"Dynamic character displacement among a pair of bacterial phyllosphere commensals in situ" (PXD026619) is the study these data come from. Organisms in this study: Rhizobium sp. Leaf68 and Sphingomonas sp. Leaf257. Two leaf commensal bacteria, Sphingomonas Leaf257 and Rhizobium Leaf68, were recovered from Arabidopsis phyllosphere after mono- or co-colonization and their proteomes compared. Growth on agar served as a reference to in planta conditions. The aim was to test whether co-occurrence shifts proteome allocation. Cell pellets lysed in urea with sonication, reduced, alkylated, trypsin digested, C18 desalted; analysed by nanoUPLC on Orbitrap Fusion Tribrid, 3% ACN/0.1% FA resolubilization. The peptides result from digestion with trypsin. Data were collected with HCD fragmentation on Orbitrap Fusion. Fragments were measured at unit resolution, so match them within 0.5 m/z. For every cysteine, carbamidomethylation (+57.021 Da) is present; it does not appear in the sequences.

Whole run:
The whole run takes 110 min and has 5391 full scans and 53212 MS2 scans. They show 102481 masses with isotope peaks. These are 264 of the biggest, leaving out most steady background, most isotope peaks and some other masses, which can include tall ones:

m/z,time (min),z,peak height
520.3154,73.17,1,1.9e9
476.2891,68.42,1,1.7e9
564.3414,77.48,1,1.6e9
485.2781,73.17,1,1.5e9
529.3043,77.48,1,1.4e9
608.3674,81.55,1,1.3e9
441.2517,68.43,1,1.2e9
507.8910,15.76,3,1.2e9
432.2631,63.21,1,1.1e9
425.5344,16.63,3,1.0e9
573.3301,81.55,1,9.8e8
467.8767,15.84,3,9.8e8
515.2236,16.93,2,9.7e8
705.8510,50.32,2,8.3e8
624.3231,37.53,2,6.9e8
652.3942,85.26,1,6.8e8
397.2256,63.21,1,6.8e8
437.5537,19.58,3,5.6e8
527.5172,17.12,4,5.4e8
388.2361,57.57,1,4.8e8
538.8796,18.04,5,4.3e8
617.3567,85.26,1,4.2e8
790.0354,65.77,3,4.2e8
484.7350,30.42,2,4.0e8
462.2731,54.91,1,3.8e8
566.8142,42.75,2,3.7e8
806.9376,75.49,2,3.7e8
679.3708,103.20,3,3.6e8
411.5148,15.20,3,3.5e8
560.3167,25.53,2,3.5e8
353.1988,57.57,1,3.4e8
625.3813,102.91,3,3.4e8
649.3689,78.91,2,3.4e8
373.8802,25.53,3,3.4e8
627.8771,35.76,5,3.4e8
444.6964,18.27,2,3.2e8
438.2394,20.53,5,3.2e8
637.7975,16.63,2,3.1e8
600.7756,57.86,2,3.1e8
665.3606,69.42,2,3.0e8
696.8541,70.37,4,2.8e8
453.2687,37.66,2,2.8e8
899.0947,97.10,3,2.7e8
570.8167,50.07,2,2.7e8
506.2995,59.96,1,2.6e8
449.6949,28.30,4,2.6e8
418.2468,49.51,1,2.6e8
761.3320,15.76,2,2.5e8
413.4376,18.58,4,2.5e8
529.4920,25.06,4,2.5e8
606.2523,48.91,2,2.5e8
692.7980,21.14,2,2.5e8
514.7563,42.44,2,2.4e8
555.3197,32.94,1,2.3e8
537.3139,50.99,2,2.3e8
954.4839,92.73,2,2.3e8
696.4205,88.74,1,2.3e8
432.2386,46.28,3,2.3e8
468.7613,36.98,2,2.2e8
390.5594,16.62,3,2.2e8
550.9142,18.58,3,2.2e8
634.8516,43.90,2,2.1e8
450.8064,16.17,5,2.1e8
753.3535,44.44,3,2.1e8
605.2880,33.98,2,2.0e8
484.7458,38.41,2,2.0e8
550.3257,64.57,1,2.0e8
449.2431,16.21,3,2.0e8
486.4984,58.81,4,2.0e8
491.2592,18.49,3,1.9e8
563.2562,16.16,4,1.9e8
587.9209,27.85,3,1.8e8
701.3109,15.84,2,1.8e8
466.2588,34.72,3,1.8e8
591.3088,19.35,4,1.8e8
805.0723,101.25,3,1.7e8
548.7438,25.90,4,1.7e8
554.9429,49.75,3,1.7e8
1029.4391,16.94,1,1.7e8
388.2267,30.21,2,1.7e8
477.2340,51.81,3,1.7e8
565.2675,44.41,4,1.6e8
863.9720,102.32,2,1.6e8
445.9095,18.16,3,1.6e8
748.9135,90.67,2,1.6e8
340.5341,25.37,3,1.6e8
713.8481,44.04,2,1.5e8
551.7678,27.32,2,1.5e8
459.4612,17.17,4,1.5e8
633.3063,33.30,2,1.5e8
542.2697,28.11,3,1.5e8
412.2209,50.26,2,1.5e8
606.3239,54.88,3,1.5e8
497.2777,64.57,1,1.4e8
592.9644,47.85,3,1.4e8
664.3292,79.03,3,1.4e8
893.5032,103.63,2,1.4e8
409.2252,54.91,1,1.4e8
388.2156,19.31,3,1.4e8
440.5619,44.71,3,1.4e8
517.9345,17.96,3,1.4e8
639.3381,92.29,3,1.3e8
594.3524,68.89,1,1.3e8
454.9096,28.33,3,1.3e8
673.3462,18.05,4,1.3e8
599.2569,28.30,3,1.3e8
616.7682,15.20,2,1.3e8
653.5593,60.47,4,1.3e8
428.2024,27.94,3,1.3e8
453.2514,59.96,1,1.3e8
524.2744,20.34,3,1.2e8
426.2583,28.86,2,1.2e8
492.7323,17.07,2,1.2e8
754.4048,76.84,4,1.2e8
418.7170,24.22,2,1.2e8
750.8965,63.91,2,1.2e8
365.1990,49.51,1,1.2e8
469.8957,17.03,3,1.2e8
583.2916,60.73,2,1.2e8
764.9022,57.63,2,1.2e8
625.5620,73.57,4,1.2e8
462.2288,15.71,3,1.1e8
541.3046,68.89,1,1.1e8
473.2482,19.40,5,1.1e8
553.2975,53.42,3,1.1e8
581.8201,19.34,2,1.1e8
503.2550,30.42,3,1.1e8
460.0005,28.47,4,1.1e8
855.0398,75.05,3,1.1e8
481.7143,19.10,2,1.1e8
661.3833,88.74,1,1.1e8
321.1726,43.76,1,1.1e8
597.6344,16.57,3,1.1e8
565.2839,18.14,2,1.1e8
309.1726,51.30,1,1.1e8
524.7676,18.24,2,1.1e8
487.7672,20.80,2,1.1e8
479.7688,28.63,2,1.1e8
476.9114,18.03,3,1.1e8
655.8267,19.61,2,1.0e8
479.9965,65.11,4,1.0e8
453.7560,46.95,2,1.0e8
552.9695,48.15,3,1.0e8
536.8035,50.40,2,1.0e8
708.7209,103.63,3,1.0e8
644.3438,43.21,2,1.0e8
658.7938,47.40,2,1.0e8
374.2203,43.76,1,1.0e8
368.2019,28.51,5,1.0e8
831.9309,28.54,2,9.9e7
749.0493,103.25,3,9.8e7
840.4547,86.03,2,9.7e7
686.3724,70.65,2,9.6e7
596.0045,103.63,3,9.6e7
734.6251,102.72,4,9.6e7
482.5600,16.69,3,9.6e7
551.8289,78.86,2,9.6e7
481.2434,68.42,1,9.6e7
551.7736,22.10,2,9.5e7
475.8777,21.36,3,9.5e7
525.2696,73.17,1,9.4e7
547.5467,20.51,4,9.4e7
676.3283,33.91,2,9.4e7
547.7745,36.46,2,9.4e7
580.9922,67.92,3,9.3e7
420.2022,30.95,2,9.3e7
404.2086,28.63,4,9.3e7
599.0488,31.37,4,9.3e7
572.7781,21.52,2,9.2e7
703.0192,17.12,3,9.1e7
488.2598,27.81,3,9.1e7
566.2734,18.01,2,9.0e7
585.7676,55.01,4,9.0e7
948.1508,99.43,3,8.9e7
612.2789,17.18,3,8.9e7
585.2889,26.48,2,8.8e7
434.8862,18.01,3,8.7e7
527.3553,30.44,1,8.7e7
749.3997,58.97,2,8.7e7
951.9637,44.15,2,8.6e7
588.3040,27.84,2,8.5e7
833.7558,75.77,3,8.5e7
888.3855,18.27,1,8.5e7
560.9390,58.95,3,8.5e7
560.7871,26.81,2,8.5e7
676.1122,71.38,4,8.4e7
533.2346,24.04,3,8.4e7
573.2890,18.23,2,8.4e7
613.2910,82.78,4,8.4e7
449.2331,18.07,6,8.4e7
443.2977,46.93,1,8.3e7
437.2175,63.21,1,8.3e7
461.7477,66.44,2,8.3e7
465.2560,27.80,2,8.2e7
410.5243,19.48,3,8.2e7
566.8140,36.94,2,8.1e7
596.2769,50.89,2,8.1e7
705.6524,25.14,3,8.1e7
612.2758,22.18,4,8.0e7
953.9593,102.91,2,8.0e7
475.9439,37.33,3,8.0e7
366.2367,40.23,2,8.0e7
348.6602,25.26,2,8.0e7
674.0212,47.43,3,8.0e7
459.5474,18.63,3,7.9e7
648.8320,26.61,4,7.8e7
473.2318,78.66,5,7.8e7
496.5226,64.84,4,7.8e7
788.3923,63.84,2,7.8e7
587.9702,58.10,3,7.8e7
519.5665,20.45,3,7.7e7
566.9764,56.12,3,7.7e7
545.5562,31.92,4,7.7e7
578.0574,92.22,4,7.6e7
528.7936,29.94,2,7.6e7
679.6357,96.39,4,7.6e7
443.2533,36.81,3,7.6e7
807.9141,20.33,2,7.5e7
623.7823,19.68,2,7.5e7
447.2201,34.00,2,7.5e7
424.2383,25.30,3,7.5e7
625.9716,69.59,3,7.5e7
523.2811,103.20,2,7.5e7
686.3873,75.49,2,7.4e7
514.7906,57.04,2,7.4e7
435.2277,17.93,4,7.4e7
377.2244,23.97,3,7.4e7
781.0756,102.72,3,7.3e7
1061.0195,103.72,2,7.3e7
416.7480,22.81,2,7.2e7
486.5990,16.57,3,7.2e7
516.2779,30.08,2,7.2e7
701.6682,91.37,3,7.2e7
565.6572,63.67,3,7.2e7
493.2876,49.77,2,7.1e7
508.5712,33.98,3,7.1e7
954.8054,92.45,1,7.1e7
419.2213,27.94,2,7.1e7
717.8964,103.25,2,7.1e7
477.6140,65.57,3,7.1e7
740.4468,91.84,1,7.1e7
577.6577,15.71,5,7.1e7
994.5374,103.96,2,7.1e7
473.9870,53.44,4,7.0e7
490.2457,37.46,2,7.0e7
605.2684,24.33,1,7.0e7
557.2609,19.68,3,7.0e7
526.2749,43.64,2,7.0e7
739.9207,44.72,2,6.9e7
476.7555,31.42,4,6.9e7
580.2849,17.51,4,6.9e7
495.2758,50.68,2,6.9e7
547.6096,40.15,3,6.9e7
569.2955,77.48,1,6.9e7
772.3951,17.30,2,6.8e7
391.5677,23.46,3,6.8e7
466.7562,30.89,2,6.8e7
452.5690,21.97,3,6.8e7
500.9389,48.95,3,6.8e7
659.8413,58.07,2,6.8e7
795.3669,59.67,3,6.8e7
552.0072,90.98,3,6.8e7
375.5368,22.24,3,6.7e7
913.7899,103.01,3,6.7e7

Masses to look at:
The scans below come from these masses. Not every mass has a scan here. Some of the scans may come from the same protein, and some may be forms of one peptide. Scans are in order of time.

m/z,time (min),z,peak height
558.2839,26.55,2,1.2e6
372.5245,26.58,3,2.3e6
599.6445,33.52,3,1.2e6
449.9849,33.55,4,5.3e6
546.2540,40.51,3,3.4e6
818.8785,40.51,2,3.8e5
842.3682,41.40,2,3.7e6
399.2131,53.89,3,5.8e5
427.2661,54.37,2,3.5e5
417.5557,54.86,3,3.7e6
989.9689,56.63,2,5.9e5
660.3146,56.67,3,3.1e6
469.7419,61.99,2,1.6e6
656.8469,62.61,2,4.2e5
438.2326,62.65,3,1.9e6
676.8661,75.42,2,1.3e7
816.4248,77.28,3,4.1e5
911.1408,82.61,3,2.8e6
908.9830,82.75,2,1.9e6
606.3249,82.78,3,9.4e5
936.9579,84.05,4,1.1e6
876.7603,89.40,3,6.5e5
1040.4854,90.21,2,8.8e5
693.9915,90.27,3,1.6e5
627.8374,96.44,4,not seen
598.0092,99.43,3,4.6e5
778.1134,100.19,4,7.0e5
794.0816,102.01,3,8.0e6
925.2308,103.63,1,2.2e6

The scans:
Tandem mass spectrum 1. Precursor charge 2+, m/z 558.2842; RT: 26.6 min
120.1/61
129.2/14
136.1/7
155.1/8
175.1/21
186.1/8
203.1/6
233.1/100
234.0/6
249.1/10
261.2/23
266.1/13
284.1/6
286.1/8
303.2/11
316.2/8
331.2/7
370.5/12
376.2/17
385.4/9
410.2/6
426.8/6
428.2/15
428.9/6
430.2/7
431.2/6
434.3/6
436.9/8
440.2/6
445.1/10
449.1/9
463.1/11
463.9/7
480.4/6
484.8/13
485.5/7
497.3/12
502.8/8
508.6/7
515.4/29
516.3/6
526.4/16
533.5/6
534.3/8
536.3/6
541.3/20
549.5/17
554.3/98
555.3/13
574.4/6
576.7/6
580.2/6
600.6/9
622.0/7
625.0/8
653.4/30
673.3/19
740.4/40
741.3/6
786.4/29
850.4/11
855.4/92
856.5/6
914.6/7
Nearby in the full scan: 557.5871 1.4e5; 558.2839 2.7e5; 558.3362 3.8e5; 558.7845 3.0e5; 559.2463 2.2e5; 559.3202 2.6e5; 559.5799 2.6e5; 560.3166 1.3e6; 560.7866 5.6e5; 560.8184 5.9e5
Top hit: FLDSVGGHQR
Confidence in the match: almost certain
Other possibilities: nothing close
Peaks accounted for: {"a2": 233.1, "y5": 554.3, "y8": 855.4, "y7": 740.4, "y6": 653.4, "b2": 261.2, "y1": 175.1, "p-H2O^2": 549.5, "b3": 376.2, "y8^2": 428.2, "y9^2": 484.8, "y5 isotope": 555.3, "y4": 497.3, "y2": 303.2, "y2-NH3": 286.1, "a5": 534.3, "y7 isotope": 741.3, "y8 isotope": 856.5, "y3": 440.2, "y5-H2O": 536.3}

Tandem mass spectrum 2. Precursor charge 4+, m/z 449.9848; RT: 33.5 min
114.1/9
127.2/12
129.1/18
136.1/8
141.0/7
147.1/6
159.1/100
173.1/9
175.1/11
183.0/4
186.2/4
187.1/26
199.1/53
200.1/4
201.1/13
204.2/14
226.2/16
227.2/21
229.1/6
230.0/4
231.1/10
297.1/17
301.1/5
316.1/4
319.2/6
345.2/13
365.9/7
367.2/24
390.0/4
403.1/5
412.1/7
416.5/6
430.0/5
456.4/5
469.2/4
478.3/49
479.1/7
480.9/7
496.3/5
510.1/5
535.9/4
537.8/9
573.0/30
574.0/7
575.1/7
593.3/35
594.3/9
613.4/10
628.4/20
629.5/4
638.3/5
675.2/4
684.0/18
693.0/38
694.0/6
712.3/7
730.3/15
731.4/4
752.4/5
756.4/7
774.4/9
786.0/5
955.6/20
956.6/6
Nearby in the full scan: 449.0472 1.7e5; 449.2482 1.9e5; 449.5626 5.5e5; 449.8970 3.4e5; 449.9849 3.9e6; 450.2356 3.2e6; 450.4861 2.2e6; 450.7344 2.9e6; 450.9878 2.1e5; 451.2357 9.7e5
Top hit: LLSVEANDPKHPEYGK
Confidence in the match: almost certain
Other possibilities: nothing close
Peaks accounted for: {"a2": 199.1, "y8^2": 478.3, "y12^2": 693.0, "y5": 593.3, "y2-NH3": 187.1, "y3": 367.2, "b2": 227.2, "y11^2": 628.4, "y8": 955.6, "y1-H2O": 129.1, "y12-H2O^2": 684.0, "y5^2": 297.1, "y6": 730.3, "y2": 204.2, "b6": 613.4, "b2^2": 114.1, "y5 isotope": 594.3, "imm(Y)": 136.1, "y6-H2O": 712.3, "y8 isotope": 956.6, "y1": 147.1, "y14^2": 786.0, "y4": 496.3, "y2-H2O": 186.2, "y9^2": 535.9, "y6 isotope": 731.4}

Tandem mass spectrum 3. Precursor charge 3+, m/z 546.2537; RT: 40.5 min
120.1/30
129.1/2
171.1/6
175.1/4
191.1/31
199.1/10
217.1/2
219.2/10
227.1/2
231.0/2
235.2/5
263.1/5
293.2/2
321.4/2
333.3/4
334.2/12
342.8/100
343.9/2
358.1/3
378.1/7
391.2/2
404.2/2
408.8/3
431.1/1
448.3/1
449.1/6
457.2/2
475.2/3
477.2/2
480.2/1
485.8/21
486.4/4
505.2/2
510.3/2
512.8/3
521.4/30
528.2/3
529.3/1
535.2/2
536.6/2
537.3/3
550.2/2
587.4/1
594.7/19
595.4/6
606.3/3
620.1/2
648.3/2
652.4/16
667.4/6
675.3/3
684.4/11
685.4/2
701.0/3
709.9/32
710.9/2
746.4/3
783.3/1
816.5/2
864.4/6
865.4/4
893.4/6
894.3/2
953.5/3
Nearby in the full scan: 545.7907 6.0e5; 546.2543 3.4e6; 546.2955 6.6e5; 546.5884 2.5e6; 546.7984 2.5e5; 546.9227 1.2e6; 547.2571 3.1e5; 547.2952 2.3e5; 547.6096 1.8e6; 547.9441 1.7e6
Top hit: AFDDFAGGGDPAANRR
Confidence in the match: almost certain
Other possibilities: nothing close
Peaks accounted for: {"y6^2": 342.8, "y14^2": 709.9, "a2": 191.1, "y11^2": 521.4, "imm(F)": 120.1, "y10^2": 485.8, "y12^2": 594.7, "y13^2": 652.4, "b3": 334.2, "y6": 684.4, "b2": 219.2, "b4": 449.1, "y1": 175.1, "y6 isotope": 685.4}

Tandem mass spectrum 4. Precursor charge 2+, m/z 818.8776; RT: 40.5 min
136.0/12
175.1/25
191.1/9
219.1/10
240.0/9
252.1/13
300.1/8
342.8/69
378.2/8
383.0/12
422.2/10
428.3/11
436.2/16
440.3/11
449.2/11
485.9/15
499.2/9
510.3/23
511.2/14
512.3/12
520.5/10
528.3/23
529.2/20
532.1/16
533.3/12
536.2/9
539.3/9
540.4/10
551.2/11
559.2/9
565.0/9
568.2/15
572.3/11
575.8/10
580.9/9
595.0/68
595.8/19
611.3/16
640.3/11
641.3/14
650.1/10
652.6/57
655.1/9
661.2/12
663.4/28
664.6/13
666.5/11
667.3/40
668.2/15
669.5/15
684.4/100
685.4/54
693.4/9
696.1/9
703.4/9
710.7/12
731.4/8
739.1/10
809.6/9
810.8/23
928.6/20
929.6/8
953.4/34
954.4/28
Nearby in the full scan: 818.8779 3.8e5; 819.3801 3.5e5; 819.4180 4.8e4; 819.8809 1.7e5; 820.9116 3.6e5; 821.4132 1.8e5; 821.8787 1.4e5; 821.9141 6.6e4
Same neutral mass as scan 3, at another charge and at about the same time. The peaks in common include scan 3's b2, b4, y1, y6, y10^2, y12^2 and y13^2.
Top hit: AFDDFAGGGDPAANRR
Confidence in the match: almost certain
Other possibilities: nothing close
Peaks accounted for: {"y6": 684.4, "y12^2": 595.0, "y13^2": 652.6, "y6 isotope": 685.4, "b6": 667.3, "b10": 953.4, "y1": 175.1, "b6 isotope": 668.2, "y10^2": 485.9, "a5": 568.2, "y3-NH3": 428.3, "b4": 449.2, "b2": 219.1, "a2": 191.1}

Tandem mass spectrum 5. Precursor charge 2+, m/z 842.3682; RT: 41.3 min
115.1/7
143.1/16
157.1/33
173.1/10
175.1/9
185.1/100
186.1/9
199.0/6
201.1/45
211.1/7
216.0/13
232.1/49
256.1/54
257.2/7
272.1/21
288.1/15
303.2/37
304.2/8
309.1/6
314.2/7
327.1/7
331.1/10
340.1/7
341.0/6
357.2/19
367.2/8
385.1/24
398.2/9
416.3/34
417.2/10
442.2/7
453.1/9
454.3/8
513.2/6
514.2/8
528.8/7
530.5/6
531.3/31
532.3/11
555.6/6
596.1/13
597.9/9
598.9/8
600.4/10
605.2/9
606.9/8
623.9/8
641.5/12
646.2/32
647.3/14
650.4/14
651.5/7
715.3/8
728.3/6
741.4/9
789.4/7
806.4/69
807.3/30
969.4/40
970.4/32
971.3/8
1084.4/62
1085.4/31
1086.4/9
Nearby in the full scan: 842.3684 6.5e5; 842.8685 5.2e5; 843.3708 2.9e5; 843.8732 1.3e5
Top hit: LAAESQDYCDDLAGR
Confidence in the match: almost certain
Other possibilities: nothing close
Peaks accounted for: {"b2": 185.1, "y7": 806.4, "y9": 1084.4, "b3": 256.1, "y2": 232.1, "y8": 969.4, "y3": 303.2, "y4": 416.3, "a2": 157.1, "y6": 646.2, "y9 isotope": 1085.4, "y5": 531.3, "y7 isotope": 807.3, "b4": 385.1, "a4": 357.2, "y11^2": 650.4, "y6 isotope": 647.3, "y5 isotope": 532.3, "y4 isotope": 417.2, "b6": 600.4, "y13-H2O^2": 741.4, "y10-H2O^2": 597.9, "y4-H2O": 398.2, "y1": 175.1, "b7": 715.3, "y5-NH3": 514.2, "b4-H2O": 367.2, "y10^2": 606.9, "y7-NH3": 789.4, "y5-H2O": 513.2}

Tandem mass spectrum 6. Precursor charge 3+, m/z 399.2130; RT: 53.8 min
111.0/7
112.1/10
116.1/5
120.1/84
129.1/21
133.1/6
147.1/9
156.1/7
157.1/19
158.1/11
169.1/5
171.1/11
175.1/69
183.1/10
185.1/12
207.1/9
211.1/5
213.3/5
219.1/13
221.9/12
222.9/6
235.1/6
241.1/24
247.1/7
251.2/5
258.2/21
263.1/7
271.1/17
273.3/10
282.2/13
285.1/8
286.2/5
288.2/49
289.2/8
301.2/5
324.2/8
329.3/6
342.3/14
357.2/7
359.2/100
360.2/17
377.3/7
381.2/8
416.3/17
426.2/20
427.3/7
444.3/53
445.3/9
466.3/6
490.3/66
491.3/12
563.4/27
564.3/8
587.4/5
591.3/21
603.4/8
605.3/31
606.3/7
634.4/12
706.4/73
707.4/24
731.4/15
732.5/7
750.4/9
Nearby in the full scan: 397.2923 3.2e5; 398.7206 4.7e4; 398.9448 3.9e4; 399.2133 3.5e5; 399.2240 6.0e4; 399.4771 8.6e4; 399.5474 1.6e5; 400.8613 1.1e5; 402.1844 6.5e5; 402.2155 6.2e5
Top hit: TRVSFDMAIR
Confidence in the match: almost certain
Other possibilities: nothing close
Peaks accounted for: {"y3": 359.2, "imm(F)": 120.1, "b6": 706.4, "y1": 175.1, "y4": 490.3, "b4": 444.3, "y2": 288.2, "y5": 605.3, "b6 isotope": 707.4, "b2-NH3": 241.1, "b5": 591.3, "b2": 258.2, "b4-H2O": 426.2, "y1-H2O": 157.1, "y3 isotope": 360.2, "a4": 416.3, "y4 isotope": 491.3, "b4 isotope": 445.3, "b3": 357.2, "y5 isotope": 606.3, "a3": 329.3, "y5-H2O": 587.4}

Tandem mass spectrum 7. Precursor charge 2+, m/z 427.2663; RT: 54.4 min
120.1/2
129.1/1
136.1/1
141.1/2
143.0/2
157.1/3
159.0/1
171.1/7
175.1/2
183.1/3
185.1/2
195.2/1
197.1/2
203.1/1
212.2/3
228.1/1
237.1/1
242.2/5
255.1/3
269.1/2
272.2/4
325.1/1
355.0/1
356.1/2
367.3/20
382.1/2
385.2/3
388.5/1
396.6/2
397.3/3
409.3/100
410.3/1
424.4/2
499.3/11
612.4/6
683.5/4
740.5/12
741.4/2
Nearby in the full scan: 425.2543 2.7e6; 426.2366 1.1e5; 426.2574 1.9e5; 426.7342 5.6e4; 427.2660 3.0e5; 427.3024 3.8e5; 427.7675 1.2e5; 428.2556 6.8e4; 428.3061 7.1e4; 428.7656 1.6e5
Top hit: LGALNLPR
Confidence in the match: almost certain
Other possibilities: nothing close
Peaks accounted for: {"y3-H2O": 367.3, "y7": 740.5, "y4": 499.3, "b2": 171.1, "y5": 612.4, "b3": 242.2, "y6": 683.5, "y2": 272.2, "y2-NH3": 255.1, "y3": 385.2, "y1-H2O": 157.1, "y1": 175.1, "y7 isotope": 741.4}

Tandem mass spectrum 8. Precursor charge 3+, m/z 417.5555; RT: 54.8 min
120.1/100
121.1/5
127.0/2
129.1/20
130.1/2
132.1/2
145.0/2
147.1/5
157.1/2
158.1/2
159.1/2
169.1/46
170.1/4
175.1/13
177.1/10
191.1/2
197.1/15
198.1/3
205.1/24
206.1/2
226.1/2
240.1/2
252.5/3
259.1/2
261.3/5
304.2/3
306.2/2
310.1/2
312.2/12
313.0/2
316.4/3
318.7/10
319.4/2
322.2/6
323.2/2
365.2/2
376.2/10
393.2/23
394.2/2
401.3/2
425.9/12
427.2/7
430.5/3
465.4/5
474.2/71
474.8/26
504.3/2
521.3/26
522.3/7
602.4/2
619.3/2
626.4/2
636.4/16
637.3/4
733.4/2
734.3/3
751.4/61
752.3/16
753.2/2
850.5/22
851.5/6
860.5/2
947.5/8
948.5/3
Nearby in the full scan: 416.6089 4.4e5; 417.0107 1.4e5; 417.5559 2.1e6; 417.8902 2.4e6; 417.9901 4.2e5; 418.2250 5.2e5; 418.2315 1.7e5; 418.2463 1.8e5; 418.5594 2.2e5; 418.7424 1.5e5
Top hit: FGVPVDDKAFR
Confidence in the match: almost certain
Other possibilities: nothing close
Peaks accounted for: {"imm(F)": 120.1, "y8^2": 474.2, "y6": 751.4, "y4": 521.3, "b2": 205.1, "y3": 393.2, "y7": 850.5, "y5": 636.4, "y6 isotope": 752.3, "y3^2": 197.1, "y1": 175.1, "y7^2": 425.9, "y6^2 or y3-NH3": 376.2, "y5^2": 318.7, "a2": 177.1, "y8": 947.5, "y4 isotope": 522.3, "y7 isotope": 851.5, "y2": 322.2, "y4^2": 261.3, "y5 isotope": 637.3, "y8 isotope": 948.5, "y6-NH3": 734.3, "y1-H2O": 157.1, "y3 isotope": 394.2}

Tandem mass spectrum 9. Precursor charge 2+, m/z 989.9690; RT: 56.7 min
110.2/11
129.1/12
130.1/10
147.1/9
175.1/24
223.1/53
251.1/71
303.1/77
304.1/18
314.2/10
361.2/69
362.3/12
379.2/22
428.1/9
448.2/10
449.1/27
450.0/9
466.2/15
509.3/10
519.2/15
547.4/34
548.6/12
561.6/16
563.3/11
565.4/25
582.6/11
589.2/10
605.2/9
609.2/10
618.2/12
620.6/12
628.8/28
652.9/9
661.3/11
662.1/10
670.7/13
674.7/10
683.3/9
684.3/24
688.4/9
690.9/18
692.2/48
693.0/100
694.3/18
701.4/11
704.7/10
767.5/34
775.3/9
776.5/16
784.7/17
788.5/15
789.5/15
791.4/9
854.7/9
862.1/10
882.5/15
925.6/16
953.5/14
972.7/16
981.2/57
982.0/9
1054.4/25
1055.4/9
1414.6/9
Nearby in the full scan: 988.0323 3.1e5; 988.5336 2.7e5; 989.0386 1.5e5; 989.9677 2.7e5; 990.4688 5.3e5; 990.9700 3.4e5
Top hit: HLQSVQTMTADFTQTDR
Confidence in the match: almost certain
Other possibilities: nothing close
Peaks accounted for: {"b6": 693.0, "b2": 251.1, "b3-H2O": 361.2, "p-H2O^2": 981.2, "a2": 223.1, "y6": 767.5, "b5-H2O": 547.4, "b4-NH3": 449.1, "y9": 1054.4, "b5": 565.4, "y1": 175.1, "b3": 379.2, "b7-H2O": 776.5, "b8": 925.6, "y7": 882.5, "y4": 519.2, "b4": 466.2, "y8": 953.5, "b5-H2O isotope": 548.6, "b4-H2O": 448.2, "y12": 1414.6, "y9 isotope": 1055.4, "b4-NH3 isotope": 450.0}

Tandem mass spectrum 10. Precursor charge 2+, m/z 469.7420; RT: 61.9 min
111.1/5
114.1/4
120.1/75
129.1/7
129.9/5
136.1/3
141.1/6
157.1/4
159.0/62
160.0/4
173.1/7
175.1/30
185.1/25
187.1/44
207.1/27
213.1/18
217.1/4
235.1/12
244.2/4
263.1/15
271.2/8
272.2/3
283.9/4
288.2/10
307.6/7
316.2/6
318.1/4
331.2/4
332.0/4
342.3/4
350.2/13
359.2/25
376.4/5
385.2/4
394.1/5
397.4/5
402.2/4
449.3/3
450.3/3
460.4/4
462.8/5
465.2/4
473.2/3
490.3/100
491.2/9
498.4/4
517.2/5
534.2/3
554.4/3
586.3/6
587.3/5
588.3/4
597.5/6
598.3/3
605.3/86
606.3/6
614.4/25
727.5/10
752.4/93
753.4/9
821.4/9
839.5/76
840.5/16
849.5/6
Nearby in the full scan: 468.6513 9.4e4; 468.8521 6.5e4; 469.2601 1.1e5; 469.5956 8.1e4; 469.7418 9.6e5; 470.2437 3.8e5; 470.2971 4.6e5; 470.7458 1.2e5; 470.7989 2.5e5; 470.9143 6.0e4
Relative to scan 6, this peptide measures about 257.15 Da lighter. Shared peaks include that scan's y1, y2, y3, y4 and y5. Moved by the same mass: that scan's b4 to 187.1 (b2 here), b6 to 449.3 (b4 here).
Top hit: VSFDMAIR
Confidence in the match: almost certain
Other possibilities: nothing close
Peaks accounted for: {"y4": 490.3, "y6": 752.4, "y5": 605.3, "y7": 839.5, "imm(F)": 120.1, "a2": 159.0, "b2": 187.1, "y1": 175.1, "y3": 359.2, "y7 isotope": 840.5, "y2": 288.2, "y7-H2O": 821.4, "y6 isotope": 753.4, "y4 isotope": 491.2, "y2-NH3": 271.2, "y5 isotope": 606.3, "b3-H2O": 316.2, "y3-NH3": 342.3, "y1-H2O": 157.1, "b4": 449.3}

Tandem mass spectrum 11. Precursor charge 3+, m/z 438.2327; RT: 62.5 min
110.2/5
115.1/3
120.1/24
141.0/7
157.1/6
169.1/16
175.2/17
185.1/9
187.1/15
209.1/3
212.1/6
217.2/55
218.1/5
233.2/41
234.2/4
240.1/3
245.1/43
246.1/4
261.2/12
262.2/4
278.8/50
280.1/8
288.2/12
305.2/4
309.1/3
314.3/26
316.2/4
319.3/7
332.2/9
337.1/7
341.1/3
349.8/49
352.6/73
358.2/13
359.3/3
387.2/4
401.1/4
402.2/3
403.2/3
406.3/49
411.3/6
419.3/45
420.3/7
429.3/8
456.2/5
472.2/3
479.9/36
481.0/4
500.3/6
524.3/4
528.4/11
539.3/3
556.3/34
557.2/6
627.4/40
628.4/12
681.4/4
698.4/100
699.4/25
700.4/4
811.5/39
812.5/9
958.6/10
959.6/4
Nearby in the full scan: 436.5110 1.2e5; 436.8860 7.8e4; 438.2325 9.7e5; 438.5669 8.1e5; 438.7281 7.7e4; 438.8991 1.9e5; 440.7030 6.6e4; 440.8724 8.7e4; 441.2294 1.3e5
Top hit: EGAPFIAAHMIR
Confidence in the match: almost certain
Other possibilities: nothing close
Peaks accounted for: {"y6": 698.4, "y9^3": 352.6, "y4^2": 278.8, "y6^2": 349.8, "y7^2": 406.3, "y3": 419.3, "y5": 627.4, "y7": 811.5, "y8^2": 479.9, "y4": 556.3, "y5^2": 314.3, "y6 isotope": 699.4, "imm(F)": 120.1, "y1": 175.2, "b2-H2O": 169.1, "b2": 187.1, "y5 isotope": 628.4, "y2": 288.2, "y9^2": 528.4, "y8": 958.6, "y7 isotope": 812.5, "y3 isotope": 420.3, "b4-H2O": 337.1, "y4 isotope": 557.2, "y1-H2O": 157.1, "imm(H)": 110.2, "y6-NH3": 681.4, "y8 isotope": 959.6, "b3-H2O": 240.1, "y4-NH3": 539.3}

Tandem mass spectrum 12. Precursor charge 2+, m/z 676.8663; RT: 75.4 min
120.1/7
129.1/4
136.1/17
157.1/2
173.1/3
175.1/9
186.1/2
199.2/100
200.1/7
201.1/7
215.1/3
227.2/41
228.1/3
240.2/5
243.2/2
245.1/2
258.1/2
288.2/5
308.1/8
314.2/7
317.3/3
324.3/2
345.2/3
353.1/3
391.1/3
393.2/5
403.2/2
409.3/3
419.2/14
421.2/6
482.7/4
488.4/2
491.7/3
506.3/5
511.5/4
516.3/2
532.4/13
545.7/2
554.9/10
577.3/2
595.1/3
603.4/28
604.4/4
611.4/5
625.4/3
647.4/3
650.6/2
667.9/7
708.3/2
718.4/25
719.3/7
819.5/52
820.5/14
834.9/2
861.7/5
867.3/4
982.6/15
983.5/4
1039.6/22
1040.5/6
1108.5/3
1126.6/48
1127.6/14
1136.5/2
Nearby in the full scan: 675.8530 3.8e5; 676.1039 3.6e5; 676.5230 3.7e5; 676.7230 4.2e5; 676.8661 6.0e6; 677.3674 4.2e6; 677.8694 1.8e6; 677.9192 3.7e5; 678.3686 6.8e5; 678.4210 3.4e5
Top hit: ILSGYTDAIMIR
Confidence in the match: almost certain
Other possibilities: nothing close
Peaks accounted for: {"a2": 199.2, "y7": 819.5, "y10": 1126.6, "b2": 227.2, "y5": 603.4, "y6": 718.4, "y9": 1039.6, "imm(Y)": 136.1, "y8": 982.6, "y10 isotope": 1127.6, "y3": 419.2, "y7 isotope": 820.5, "y4": 532.4, "y10-H2O^2": 554.9, "y1": 175.1, "b3": 314.2, "p-H2O^2": 667.9, "y6 isotope": 719.3, "y9 isotope": 1040.5, "a5": 506.3, "y2": 288.2, "y8 isotope": 983.5, "y5 isotope": 604.4, "y10-H2O": 1108.5, "b5-H2O": 516.3, "y1-H2O": 157.1}

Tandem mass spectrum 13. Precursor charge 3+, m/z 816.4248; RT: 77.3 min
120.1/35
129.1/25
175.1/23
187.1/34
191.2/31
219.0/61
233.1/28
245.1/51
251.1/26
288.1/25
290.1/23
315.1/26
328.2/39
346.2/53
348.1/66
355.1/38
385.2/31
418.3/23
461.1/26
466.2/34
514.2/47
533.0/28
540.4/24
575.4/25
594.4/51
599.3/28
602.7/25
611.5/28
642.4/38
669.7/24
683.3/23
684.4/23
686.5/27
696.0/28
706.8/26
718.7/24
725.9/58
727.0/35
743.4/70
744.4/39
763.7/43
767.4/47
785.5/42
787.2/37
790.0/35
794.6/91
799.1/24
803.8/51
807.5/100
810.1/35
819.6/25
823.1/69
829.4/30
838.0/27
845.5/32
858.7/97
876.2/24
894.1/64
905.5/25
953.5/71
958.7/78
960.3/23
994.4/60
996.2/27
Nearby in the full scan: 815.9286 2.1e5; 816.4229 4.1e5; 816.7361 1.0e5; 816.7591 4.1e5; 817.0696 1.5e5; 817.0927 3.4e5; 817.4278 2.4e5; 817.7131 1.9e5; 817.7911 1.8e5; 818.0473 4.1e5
Top hit: FAELAEAAAGETVPHPLPLGSGGAGK
Confidence in the match: highly likely
Other possibilities: nothing close
Peaks accounted for: {"y19^2": 858.7, "y21^2": 958.7, "y11": 953.5, "y9": 743.4, "y18^2": 823.1, "b3": 348.1, "y20^2": 894.1, "b2": 219.0, "y22^2": 994.4, "y13^2": 594.4, "y25^3": 767.4, "y9 isotope": 744.4, "imm(F)": 120.1, "a2": 191.2, "y4-NH3": 315.1, "b4": 461.1, "y1-H2O": 129.1}

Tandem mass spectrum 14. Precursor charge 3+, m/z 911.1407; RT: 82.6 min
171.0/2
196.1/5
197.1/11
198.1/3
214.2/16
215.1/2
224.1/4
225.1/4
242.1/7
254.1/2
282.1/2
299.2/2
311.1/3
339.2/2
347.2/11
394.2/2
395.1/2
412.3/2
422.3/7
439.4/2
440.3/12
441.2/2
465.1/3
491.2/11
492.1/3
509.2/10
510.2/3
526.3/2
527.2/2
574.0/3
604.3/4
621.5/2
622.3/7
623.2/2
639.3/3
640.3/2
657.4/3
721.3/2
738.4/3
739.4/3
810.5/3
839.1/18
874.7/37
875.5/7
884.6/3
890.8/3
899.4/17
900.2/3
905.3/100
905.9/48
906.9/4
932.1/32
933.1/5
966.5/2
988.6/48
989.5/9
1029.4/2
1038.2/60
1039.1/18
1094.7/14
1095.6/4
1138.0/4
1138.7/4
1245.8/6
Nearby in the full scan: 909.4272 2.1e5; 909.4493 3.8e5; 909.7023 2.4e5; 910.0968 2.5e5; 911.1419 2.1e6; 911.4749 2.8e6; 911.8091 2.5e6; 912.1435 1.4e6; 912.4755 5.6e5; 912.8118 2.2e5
Top hit: QLGGTSIVLDAGTMQLGRGETIADTAR
Confidence in the match: almost certain
Other possibilities: nothing close
Peaks accounted for: {"p-H2O^3": 905.3, "y20^2": 1038.2, "y19^2": 988.6, "y17^2": 874.7, "y18^2": 932.1, "y16^2": 839.1, "a2": 214.2, "y21^2": 1094.7, "b5-NH3": 440.3, "y3": 347.2, "b2": 242.1, "y25^2": 1245.8, "b2-NH3": 225.1, "y22^2": 1138.0, "b2-H2O": 224.1, "b8-NH3": 739.4, "y11^2": 574.0, "y15^2": 810.5, "b8-H2O": 738.4, "b7-H2O": 639.3, "b7": 657.4, "b4-NH3": 339.2, "b6-NH3": 527.2, "b3": 299.2, "b6-H2O": 526.3, "b5-NH3 isotope": 441.2}

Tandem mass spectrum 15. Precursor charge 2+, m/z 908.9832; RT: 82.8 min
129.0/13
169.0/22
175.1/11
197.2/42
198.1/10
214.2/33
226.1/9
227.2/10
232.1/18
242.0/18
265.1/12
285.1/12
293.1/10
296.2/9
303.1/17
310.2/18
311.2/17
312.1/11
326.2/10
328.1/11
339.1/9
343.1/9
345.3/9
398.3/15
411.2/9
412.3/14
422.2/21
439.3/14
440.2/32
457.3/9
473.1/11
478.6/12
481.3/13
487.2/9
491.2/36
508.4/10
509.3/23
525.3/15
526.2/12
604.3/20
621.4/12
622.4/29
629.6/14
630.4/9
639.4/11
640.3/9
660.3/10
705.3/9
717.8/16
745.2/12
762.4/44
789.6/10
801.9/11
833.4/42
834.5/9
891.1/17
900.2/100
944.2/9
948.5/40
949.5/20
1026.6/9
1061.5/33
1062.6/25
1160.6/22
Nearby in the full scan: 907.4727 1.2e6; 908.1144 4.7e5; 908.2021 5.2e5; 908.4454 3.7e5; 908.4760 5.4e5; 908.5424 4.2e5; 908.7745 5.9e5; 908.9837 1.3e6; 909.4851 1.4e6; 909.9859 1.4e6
Top hit: QLGGTSIVLDAGTMQLGR
Confidence in the match: almost certain
Other possibilities: nothing close
Peaks accounted for: {"p-H2O^2": 900.2, "y7": 762.4, "y8": 833.4, "y9": 948.5, "y10": 1061.5, "a2 or y2-H2O": 214.2, "b5-NH3": 440.2, "y10 isotope": 1062.6, "y11": 1160.6, "y5": 604.3, "y9 isotope": 949.5, "b2": 242.0, "y2": 232.1, "b5-H2O": 439.3, "b7-H2O": 639.4, "y1": 175.1, "a4 or y3-NH3": 328.1, "b4-NH3": 339.1, "y3": 345.3, "y8 isotope": 834.5, "y6": 705.3, "b5": 457.3}

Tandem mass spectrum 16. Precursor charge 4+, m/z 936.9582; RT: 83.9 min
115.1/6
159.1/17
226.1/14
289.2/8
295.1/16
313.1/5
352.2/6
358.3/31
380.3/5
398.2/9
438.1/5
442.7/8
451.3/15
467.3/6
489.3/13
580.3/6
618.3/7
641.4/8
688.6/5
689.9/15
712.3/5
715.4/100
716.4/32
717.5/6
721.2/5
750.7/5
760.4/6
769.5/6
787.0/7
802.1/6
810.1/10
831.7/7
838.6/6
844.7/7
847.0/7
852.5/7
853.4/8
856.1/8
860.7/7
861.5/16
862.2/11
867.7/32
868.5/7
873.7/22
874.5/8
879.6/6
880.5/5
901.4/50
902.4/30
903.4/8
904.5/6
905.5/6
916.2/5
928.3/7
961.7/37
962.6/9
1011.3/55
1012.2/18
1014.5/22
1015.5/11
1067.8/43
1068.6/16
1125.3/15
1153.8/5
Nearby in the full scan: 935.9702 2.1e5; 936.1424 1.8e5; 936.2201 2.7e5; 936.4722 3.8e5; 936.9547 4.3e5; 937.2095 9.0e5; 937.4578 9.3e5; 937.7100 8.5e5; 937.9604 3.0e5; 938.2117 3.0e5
Top hit: FLHCLPAHRDEE(+14.02)VTSDVIDGPQSLIWPEAENR
Confidence in the match: less likely
Other possibilities: FLHCLPAHRD(+14.02)EEVTSDVIDGPQSLIWPEAENR - less likely; FLHCLPAHR(+14.02)DEEVTSDVIDGPQSLIWPEAENR - less likely; FLHCLPAHRDE(+14.02)EVTSDVIDGPQSLIWPEAENR - less likely
Peaks accounted for, assuming the first: {"y6": 715.4, "b17^2": 1011.3, "y7": 901.4, "b18^2": 1067.8, "b16^2": 961.7, "y6 isotope": 716.4, "y6^2": 358.3, "y7 isotope": 902.4, "b23^3": 873.7, "y8": 1014.5, "imm(W)": 159.1, "y7^2": 451.3, "b19^2": 1125.3, "y4": 489.3, "y8 isotope": 1015.5, "b13^2": 810.1, "b3": 398.2, "y2": 289.2, "y5": 618.3, "b12^2": 760.4, "b20^2": 1153.8, "b3-H2O": 380.3}

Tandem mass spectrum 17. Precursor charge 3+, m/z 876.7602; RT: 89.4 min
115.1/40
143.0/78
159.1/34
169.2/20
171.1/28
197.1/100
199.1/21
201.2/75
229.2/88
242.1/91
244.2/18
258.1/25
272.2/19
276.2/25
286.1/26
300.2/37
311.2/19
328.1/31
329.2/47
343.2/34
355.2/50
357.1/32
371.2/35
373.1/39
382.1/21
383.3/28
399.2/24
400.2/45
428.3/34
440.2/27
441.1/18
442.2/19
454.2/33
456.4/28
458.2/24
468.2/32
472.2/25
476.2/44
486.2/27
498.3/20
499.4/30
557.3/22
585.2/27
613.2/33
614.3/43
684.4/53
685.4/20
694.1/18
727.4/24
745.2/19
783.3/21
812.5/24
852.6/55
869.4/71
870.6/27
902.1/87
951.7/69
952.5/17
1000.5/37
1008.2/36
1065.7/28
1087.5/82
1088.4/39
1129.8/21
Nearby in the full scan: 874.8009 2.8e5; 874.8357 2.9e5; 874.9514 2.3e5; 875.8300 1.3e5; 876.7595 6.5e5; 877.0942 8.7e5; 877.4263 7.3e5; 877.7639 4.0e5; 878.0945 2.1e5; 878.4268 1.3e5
Top hit: AAVEGADIVVTDTWISMGQAHAEEK
Confidence in the match: almost certain
Other possibilities: nothing close
Peaks accounted for: {"b3": 242.1, "y16^2": 902.1, "y10": 1087.5, "b2": 143.0, "y8": 869.4, "y17^2": 951.7, "y15^2": 852.6, "y6": 684.4, "y4": 476.2, "b7": 614.3, "a2": 115.1, "y10 isotope": 1088.4, "y9": 1000.5, "y18^2": 1008.2, "b4": 371.2, "b5": 428.3, "imm(W)": 159.1, "y5": 613.2, "b6": 499.4, "y19^2": 1065.7, "y8 isotope": 870.6, "y2-H2O": 258.1, "y2": 276.2, "b8": 727.4, "y7": 812.5, "y4-H2O": 458.2, "y21^2": 1129.8, "y6 isotope": 685.4, "y12^2": 694.1}

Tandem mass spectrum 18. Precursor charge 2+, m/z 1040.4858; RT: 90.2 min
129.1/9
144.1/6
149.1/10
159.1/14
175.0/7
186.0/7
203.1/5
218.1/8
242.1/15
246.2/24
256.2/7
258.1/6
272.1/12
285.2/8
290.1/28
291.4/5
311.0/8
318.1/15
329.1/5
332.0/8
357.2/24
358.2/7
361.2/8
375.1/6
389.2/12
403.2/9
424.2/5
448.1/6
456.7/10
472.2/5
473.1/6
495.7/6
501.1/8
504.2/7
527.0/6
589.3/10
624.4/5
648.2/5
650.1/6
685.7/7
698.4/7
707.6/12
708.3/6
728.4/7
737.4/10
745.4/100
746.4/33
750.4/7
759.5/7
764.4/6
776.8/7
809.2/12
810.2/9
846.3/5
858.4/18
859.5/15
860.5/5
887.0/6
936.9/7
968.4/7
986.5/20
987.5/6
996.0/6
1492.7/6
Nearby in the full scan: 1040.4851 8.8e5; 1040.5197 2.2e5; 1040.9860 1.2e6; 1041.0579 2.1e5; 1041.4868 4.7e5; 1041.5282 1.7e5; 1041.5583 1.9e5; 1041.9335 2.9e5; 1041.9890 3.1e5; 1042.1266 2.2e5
Top hit: WMAEAGYEGVQIPTWDAR
Confidence in the match: almost certain
Other possibilities: nothing close
Peaks accounted for: {"y6": 745.4, "y6 isotope": 746.4, "a2": 290.1, "y2": 246.2, "y8": 986.5, "y7": 858.4, "b2": 318.1, "b7": 809.2, "b3": 389.2, "b5": 589.3, "y13-H2O^2": 737.4, "y6-NH3": 728.4, "y8-H2O": 968.4, "y8 isotope": 987.5}

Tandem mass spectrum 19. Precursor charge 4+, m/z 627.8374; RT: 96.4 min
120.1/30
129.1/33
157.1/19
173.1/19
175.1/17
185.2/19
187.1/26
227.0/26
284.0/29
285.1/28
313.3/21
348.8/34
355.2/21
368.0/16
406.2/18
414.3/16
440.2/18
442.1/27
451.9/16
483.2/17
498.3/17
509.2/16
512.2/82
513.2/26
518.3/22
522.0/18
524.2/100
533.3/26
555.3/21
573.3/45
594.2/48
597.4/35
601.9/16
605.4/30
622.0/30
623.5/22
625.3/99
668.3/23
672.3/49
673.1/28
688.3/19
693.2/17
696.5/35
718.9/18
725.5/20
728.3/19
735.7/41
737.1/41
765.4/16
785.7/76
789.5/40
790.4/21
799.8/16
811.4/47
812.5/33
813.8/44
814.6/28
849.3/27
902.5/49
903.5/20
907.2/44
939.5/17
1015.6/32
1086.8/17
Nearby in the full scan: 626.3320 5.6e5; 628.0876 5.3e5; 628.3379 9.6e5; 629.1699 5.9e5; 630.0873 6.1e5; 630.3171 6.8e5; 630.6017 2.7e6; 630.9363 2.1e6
Top hit: HFLNLADAGPEGVTAILTDAQARK
Confidence in the match: almost certain
Other possibilities: nothing close
Peaks accounted for: {"y15^3": 524.2, "b5": 625.3, "b4": 512.2, "y15^2": 785.7, "y13^2": 672.3, "y8": 902.5, "b7": 811.4, "y5": 573.3, "y16^2": 813.8, "y18^2": 907.2, "y14^2": 737.1, "y7": 789.5, "b6": 696.5, "b6^2": 348.8, "y1-H2O": 129.1, "y9": 1015.6, "y18^3": 605.4, "imm(F)": 120.1, "b4 isotope": 513.2, "p-H2O^4": 623.5, "b5^2": 313.3, "y7 isotope": 790.4, "y5-H2O": 555.3, "y8 isotope": 903.5, "y6": 688.3, "b7^2": 406.2, "y10": 1086.8, "b9": 939.5, "y8^2": 451.9}

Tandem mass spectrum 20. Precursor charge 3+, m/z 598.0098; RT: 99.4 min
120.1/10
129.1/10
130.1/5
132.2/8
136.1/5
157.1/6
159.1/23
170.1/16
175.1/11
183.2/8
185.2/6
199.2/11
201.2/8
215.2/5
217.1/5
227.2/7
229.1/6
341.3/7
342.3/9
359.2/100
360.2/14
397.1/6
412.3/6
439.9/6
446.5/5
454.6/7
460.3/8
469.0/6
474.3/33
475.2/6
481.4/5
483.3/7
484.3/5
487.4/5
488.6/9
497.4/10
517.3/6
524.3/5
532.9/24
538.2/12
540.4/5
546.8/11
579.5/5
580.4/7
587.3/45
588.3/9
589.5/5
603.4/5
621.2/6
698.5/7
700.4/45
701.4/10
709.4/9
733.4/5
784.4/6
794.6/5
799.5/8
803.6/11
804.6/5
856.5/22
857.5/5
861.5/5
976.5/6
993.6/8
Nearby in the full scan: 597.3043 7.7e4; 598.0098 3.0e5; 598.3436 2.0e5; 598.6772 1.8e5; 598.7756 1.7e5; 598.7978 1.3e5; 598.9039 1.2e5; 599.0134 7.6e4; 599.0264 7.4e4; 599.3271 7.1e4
Top hit: WPIKNSPLGVLLDPSR
Confidence in the match: almost certain
Other possibilities: nothing close
Peaks accounted for: {"y3": 359.2, "y5": 587.3, "y6": 700.4, "y4": 474.3, "imm(W)": 159.1, "y8": 856.5, "y3 isotope": 360.2, "y1": 175.1, "b10^2": 546.8, "y15^2": 803.6, "b3^2": 199.2, "y6 isotope": 701.4, "b9^2": 497.4, "b9-H2O^2": 488.6, "y5 isotope": 588.3, "b9": 993.6, "y7": 799.5, "y3-H2O": 341.3, "b3": 397.1, "b9-NH3": 976.5, "y4 isotope": 475.2, "b8^2": 469.0, "b7^2": 412.3, "b11^2": 603.4, "y8 isotope": 857.5}

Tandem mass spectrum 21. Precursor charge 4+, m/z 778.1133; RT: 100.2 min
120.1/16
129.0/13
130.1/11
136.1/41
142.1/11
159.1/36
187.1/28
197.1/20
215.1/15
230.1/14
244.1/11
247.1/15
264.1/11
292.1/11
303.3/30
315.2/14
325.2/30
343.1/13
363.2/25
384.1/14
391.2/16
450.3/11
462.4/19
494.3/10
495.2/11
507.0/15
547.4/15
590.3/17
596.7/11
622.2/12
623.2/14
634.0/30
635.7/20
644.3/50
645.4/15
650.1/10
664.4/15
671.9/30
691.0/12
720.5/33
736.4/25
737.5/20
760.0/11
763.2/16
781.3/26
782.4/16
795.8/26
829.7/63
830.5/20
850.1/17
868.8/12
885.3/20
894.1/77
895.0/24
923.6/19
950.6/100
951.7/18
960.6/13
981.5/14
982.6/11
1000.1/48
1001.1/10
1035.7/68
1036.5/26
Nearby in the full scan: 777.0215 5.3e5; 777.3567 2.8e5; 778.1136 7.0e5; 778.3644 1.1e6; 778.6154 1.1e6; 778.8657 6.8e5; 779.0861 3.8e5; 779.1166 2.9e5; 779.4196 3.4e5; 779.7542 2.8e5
Top hit: LTQYGYAGWAVLEWECCLKHPEDGAR
Confidence in the match: almost certain
Other possibilities: nothing close
Peaks accounted for: {"y15^2": 950.6, "y14^2": 894.1, "y17^2": 1035.7, "y13^2": 829.7, "y6": 644.3, "y16^2": 1000.1, "imm(Y)": 136.1, "imm(W)": 159.1, "y3": 303.3, "y11^2": 671.9, "y15^3": 634.0, "b3-H2O": 325.2, "a2": 187.1, "y7": 781.3, "y12^2": 736.4, "b2-H2O": 197.1, "y7^2": 391.2, "y7 isotope": 782.4, "y5": 547.4, "y6 isotope": 645.4, "b2": 215.1, "a3": 315.2, "b3": 343.1}

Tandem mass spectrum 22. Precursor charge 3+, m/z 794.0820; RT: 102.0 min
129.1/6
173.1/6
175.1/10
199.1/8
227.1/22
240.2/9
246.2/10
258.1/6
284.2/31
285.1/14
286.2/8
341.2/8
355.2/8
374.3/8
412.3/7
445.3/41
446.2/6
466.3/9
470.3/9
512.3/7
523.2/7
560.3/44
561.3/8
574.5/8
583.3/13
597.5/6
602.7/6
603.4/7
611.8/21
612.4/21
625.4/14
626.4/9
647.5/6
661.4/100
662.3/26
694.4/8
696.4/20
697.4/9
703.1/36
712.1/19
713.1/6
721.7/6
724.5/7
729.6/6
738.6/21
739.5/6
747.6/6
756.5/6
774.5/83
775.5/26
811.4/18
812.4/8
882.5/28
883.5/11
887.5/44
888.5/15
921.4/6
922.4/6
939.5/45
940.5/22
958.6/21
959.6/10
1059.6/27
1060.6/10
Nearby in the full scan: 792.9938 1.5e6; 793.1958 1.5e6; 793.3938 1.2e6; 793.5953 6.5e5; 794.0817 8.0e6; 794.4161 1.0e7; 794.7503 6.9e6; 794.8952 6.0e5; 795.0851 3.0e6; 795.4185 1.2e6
Against scan 19, this peptide measures about 128.10 Da lighter. Recurring here: scan 19's b4, b5, b6, b7 and b9. Moved by the same mass: that scan's y5 to 445.3 (y4 here), y6 to 560.3 (y5 here), y7 to 661.4 (y6 here), y8 to 774.5 (y7 here), y9 to 887.5 (y8 here).
Top hit: HFLNLADAGPEGVTAILTDAQAR
Confidence in the match: almost certain
Other possibilities: nothing close
Peaks accounted for: {"y6": 661.4, "y7": 774.5, "b9": 939.5, "y5": 560.3, "y8": 887.5, "y4": 445.3, "b14-H2O^2": 703.1, "b8": 882.5, "y10": 1059.6, "y6 isotope": 662.3, "y7 isotope": 775.5, "b9 isotope": 940.5, "b15-H2O^2": 738.6, "y9": 958.6, "b12^2": 611.8, "b6": 696.4, "b14^2": 712.1, "b7": 811.4, "y8 isotope": 888.5, "b5": 625.4, "b11^2": 583.3, "b8 isotope": 883.5, "y2": 246.2, "y1": 175.1, "y10 isotope": 1060.6, "y9 isotope": 959.6, "b6 isotope": 697.4, "b9^2": 470.3, "y5 isotope": 561.3, "b7 isotope": 812.4, "y3": 374.3, "b11-H2O^2": 574.5, "b4": 512.3, "y4 isotope": 446.2, "a5": 597.5, "b15^2": 747.6, "y7-H2O": 756.5, "y14^2": 721.7}

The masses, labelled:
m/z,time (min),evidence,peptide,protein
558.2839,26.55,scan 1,FLDSVGGHQR,Sugar phosphate isomerase/epimerase (A0A7Y7UQ42)
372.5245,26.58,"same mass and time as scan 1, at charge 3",FLDSVGGHQR,Sugar phosphate isomerase/epimerase (A0A7Y7UQ42)
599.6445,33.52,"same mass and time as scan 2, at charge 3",LLSVEANDPKHPEYGK,Outer membrane lipoprotein carrier protein LolA (A0ABU5LRC5)
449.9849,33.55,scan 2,LLSVEANDPKHPEYGK,Outer membrane lipoprotein carrier protein LolA (A0ABU5LRC5)
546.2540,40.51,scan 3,AFDDFAGGGDPAANRR,Sugar phosphate isomerase/epimerase (A0A7Y7UQ42)
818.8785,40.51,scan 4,AFDDFAGGGDPAANRR,Sugar phosphate isomerase/epimerase (A0A7Y7UQ42)
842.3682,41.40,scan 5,LAAESQDYCDDLAGR,Sugar phosphate isomerase/epimerase (A0A7Y7UQ42)
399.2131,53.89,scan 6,TRVSFDMAIR,Ornithine carbamoyltransferase (A0A147IL45)
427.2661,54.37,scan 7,LGALNLPR,Molybdopterin-dependent oxidoreductase (A0ABU5LUN3)
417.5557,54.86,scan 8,FGVPVDDKAFR,Outer membrane lipoprotein carrier protein LolA (A0ABU5LRC5)
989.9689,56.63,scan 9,HLQSVQTMTADFTQTDR,Outer membrane lipoprotein carrier protein LolA (A0ABU5LRC5)
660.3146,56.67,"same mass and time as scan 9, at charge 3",HLQSVQTMTADFTQTDR,Outer membrane lipoprotein carrier protein LolA (A0ABU5LRC5)
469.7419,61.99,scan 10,VSFDMAIR,Ornithine carbamoyltransferase (A0A147IL45)
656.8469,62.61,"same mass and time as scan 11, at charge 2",EGAPFIAAHMIR,Sugar phosphate isomerase/epimerase (A0A7Y7UQ42)
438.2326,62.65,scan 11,EGAPFIAAHMIR,Sugar phosphate isomerase/epimerase (A0A7Y7UQ42)
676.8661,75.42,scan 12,ILSGYTDAIMIR,Ornithine carbamoyltransferase (A0A147IL45)
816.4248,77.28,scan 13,FAELAEAAAGETVPHPLPLGSGGAGK,Molybdopterin-dependent oxidoreductase (A0ABU5LUN3)
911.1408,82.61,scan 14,QLGGTSIVLDAGTMQLGRGETIADTAR,Ornithine carbamoyltransferase (A0A147IL45)
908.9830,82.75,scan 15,QLGGTSIVLDAGTMQLGR,Ornithine carbamoyltransferase (A0A147IL45)
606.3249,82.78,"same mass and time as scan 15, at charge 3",QLGGTSIVLDAGTMQLGR,Ornithine carbamoyltransferase (A0A147IL45)
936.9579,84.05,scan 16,FLHCLPAHRDEE(+14.02)VTSDVIDGPQSLIWPEAENR (only a guess),"Ornithine carbamoyltransferase (A0A147IL45), if the peptide is right"
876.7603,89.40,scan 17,AAVEGADIVVTDTWISMGQAHAEEK,a variant or close relative of Ornithine carbamoyltransferase (A0A147IL45)
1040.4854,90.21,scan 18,WMAEAGYEGVQIPTWDAR,Sugar phosphate isomerase/epimerase (A0A7Y7UQ42)
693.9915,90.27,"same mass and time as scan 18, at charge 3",WMAEAGYEGVQIPTWDAR,Sugar phosphate isomerase/epimerase (A0A7Y7UQ42)
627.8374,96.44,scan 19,HFLNLADAGPEGVTAILTDAQARK,Ornithine carbamoyltransferase (A0A147IL45)
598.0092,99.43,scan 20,WPIKNSPLGVLLDPSR,Outer membrane lipoprotein carrier protein LolA (A0ABU5LRC5)
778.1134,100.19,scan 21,LTQYGYAGWAVLEWECCLKHPEDGAR,Sugar phosphate isomerase/epimerase (A0A7Y7UQ42)
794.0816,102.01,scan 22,HFLNLADAGPEGVTAILTDAQAR,Ornithine carbamoyltransferase (A0A147IL45)
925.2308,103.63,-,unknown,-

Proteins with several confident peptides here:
- Scans 1, 3, 4, 5, 11, 18 and 21: 6 peptides of Sugar phosphate isomerase/epimerase (HKX05_17490, A0A7Y7UQ42, Sphingomonas sanguinis). These scans cover residues 33-50, 56-70, 205-214, 291-328 and 333-348 of its 352 residues.
- Scans 2, 8, 9 and 20: 4 peptides of Outer membrane lipoprotein carrier protein LolA (N4G62_10510, A0ABU5LRC5, Sphingomonas sanguinis). These scans cover residues 24-40, 89-104, 120-135 and 174-184 of its 195 residues.
- Scans 6, 10, 12, 14, 15, 17, 19 and 22: 8 peptides of Ornithine carbamoyltransferase (SB4_16730, A0A147IL45, Sphingomonas sanguinis) or of its close relatives. Scan 16 may belong here too.
- Scans 7 and 13: 2 peptides of Molybdopterin-dependent oxidoreductase (N4G62_16570, A0ABU5LUN3, Sphingomonas sanguinis). These scans cover residues 186-211 and 675-682 of its 737 residues.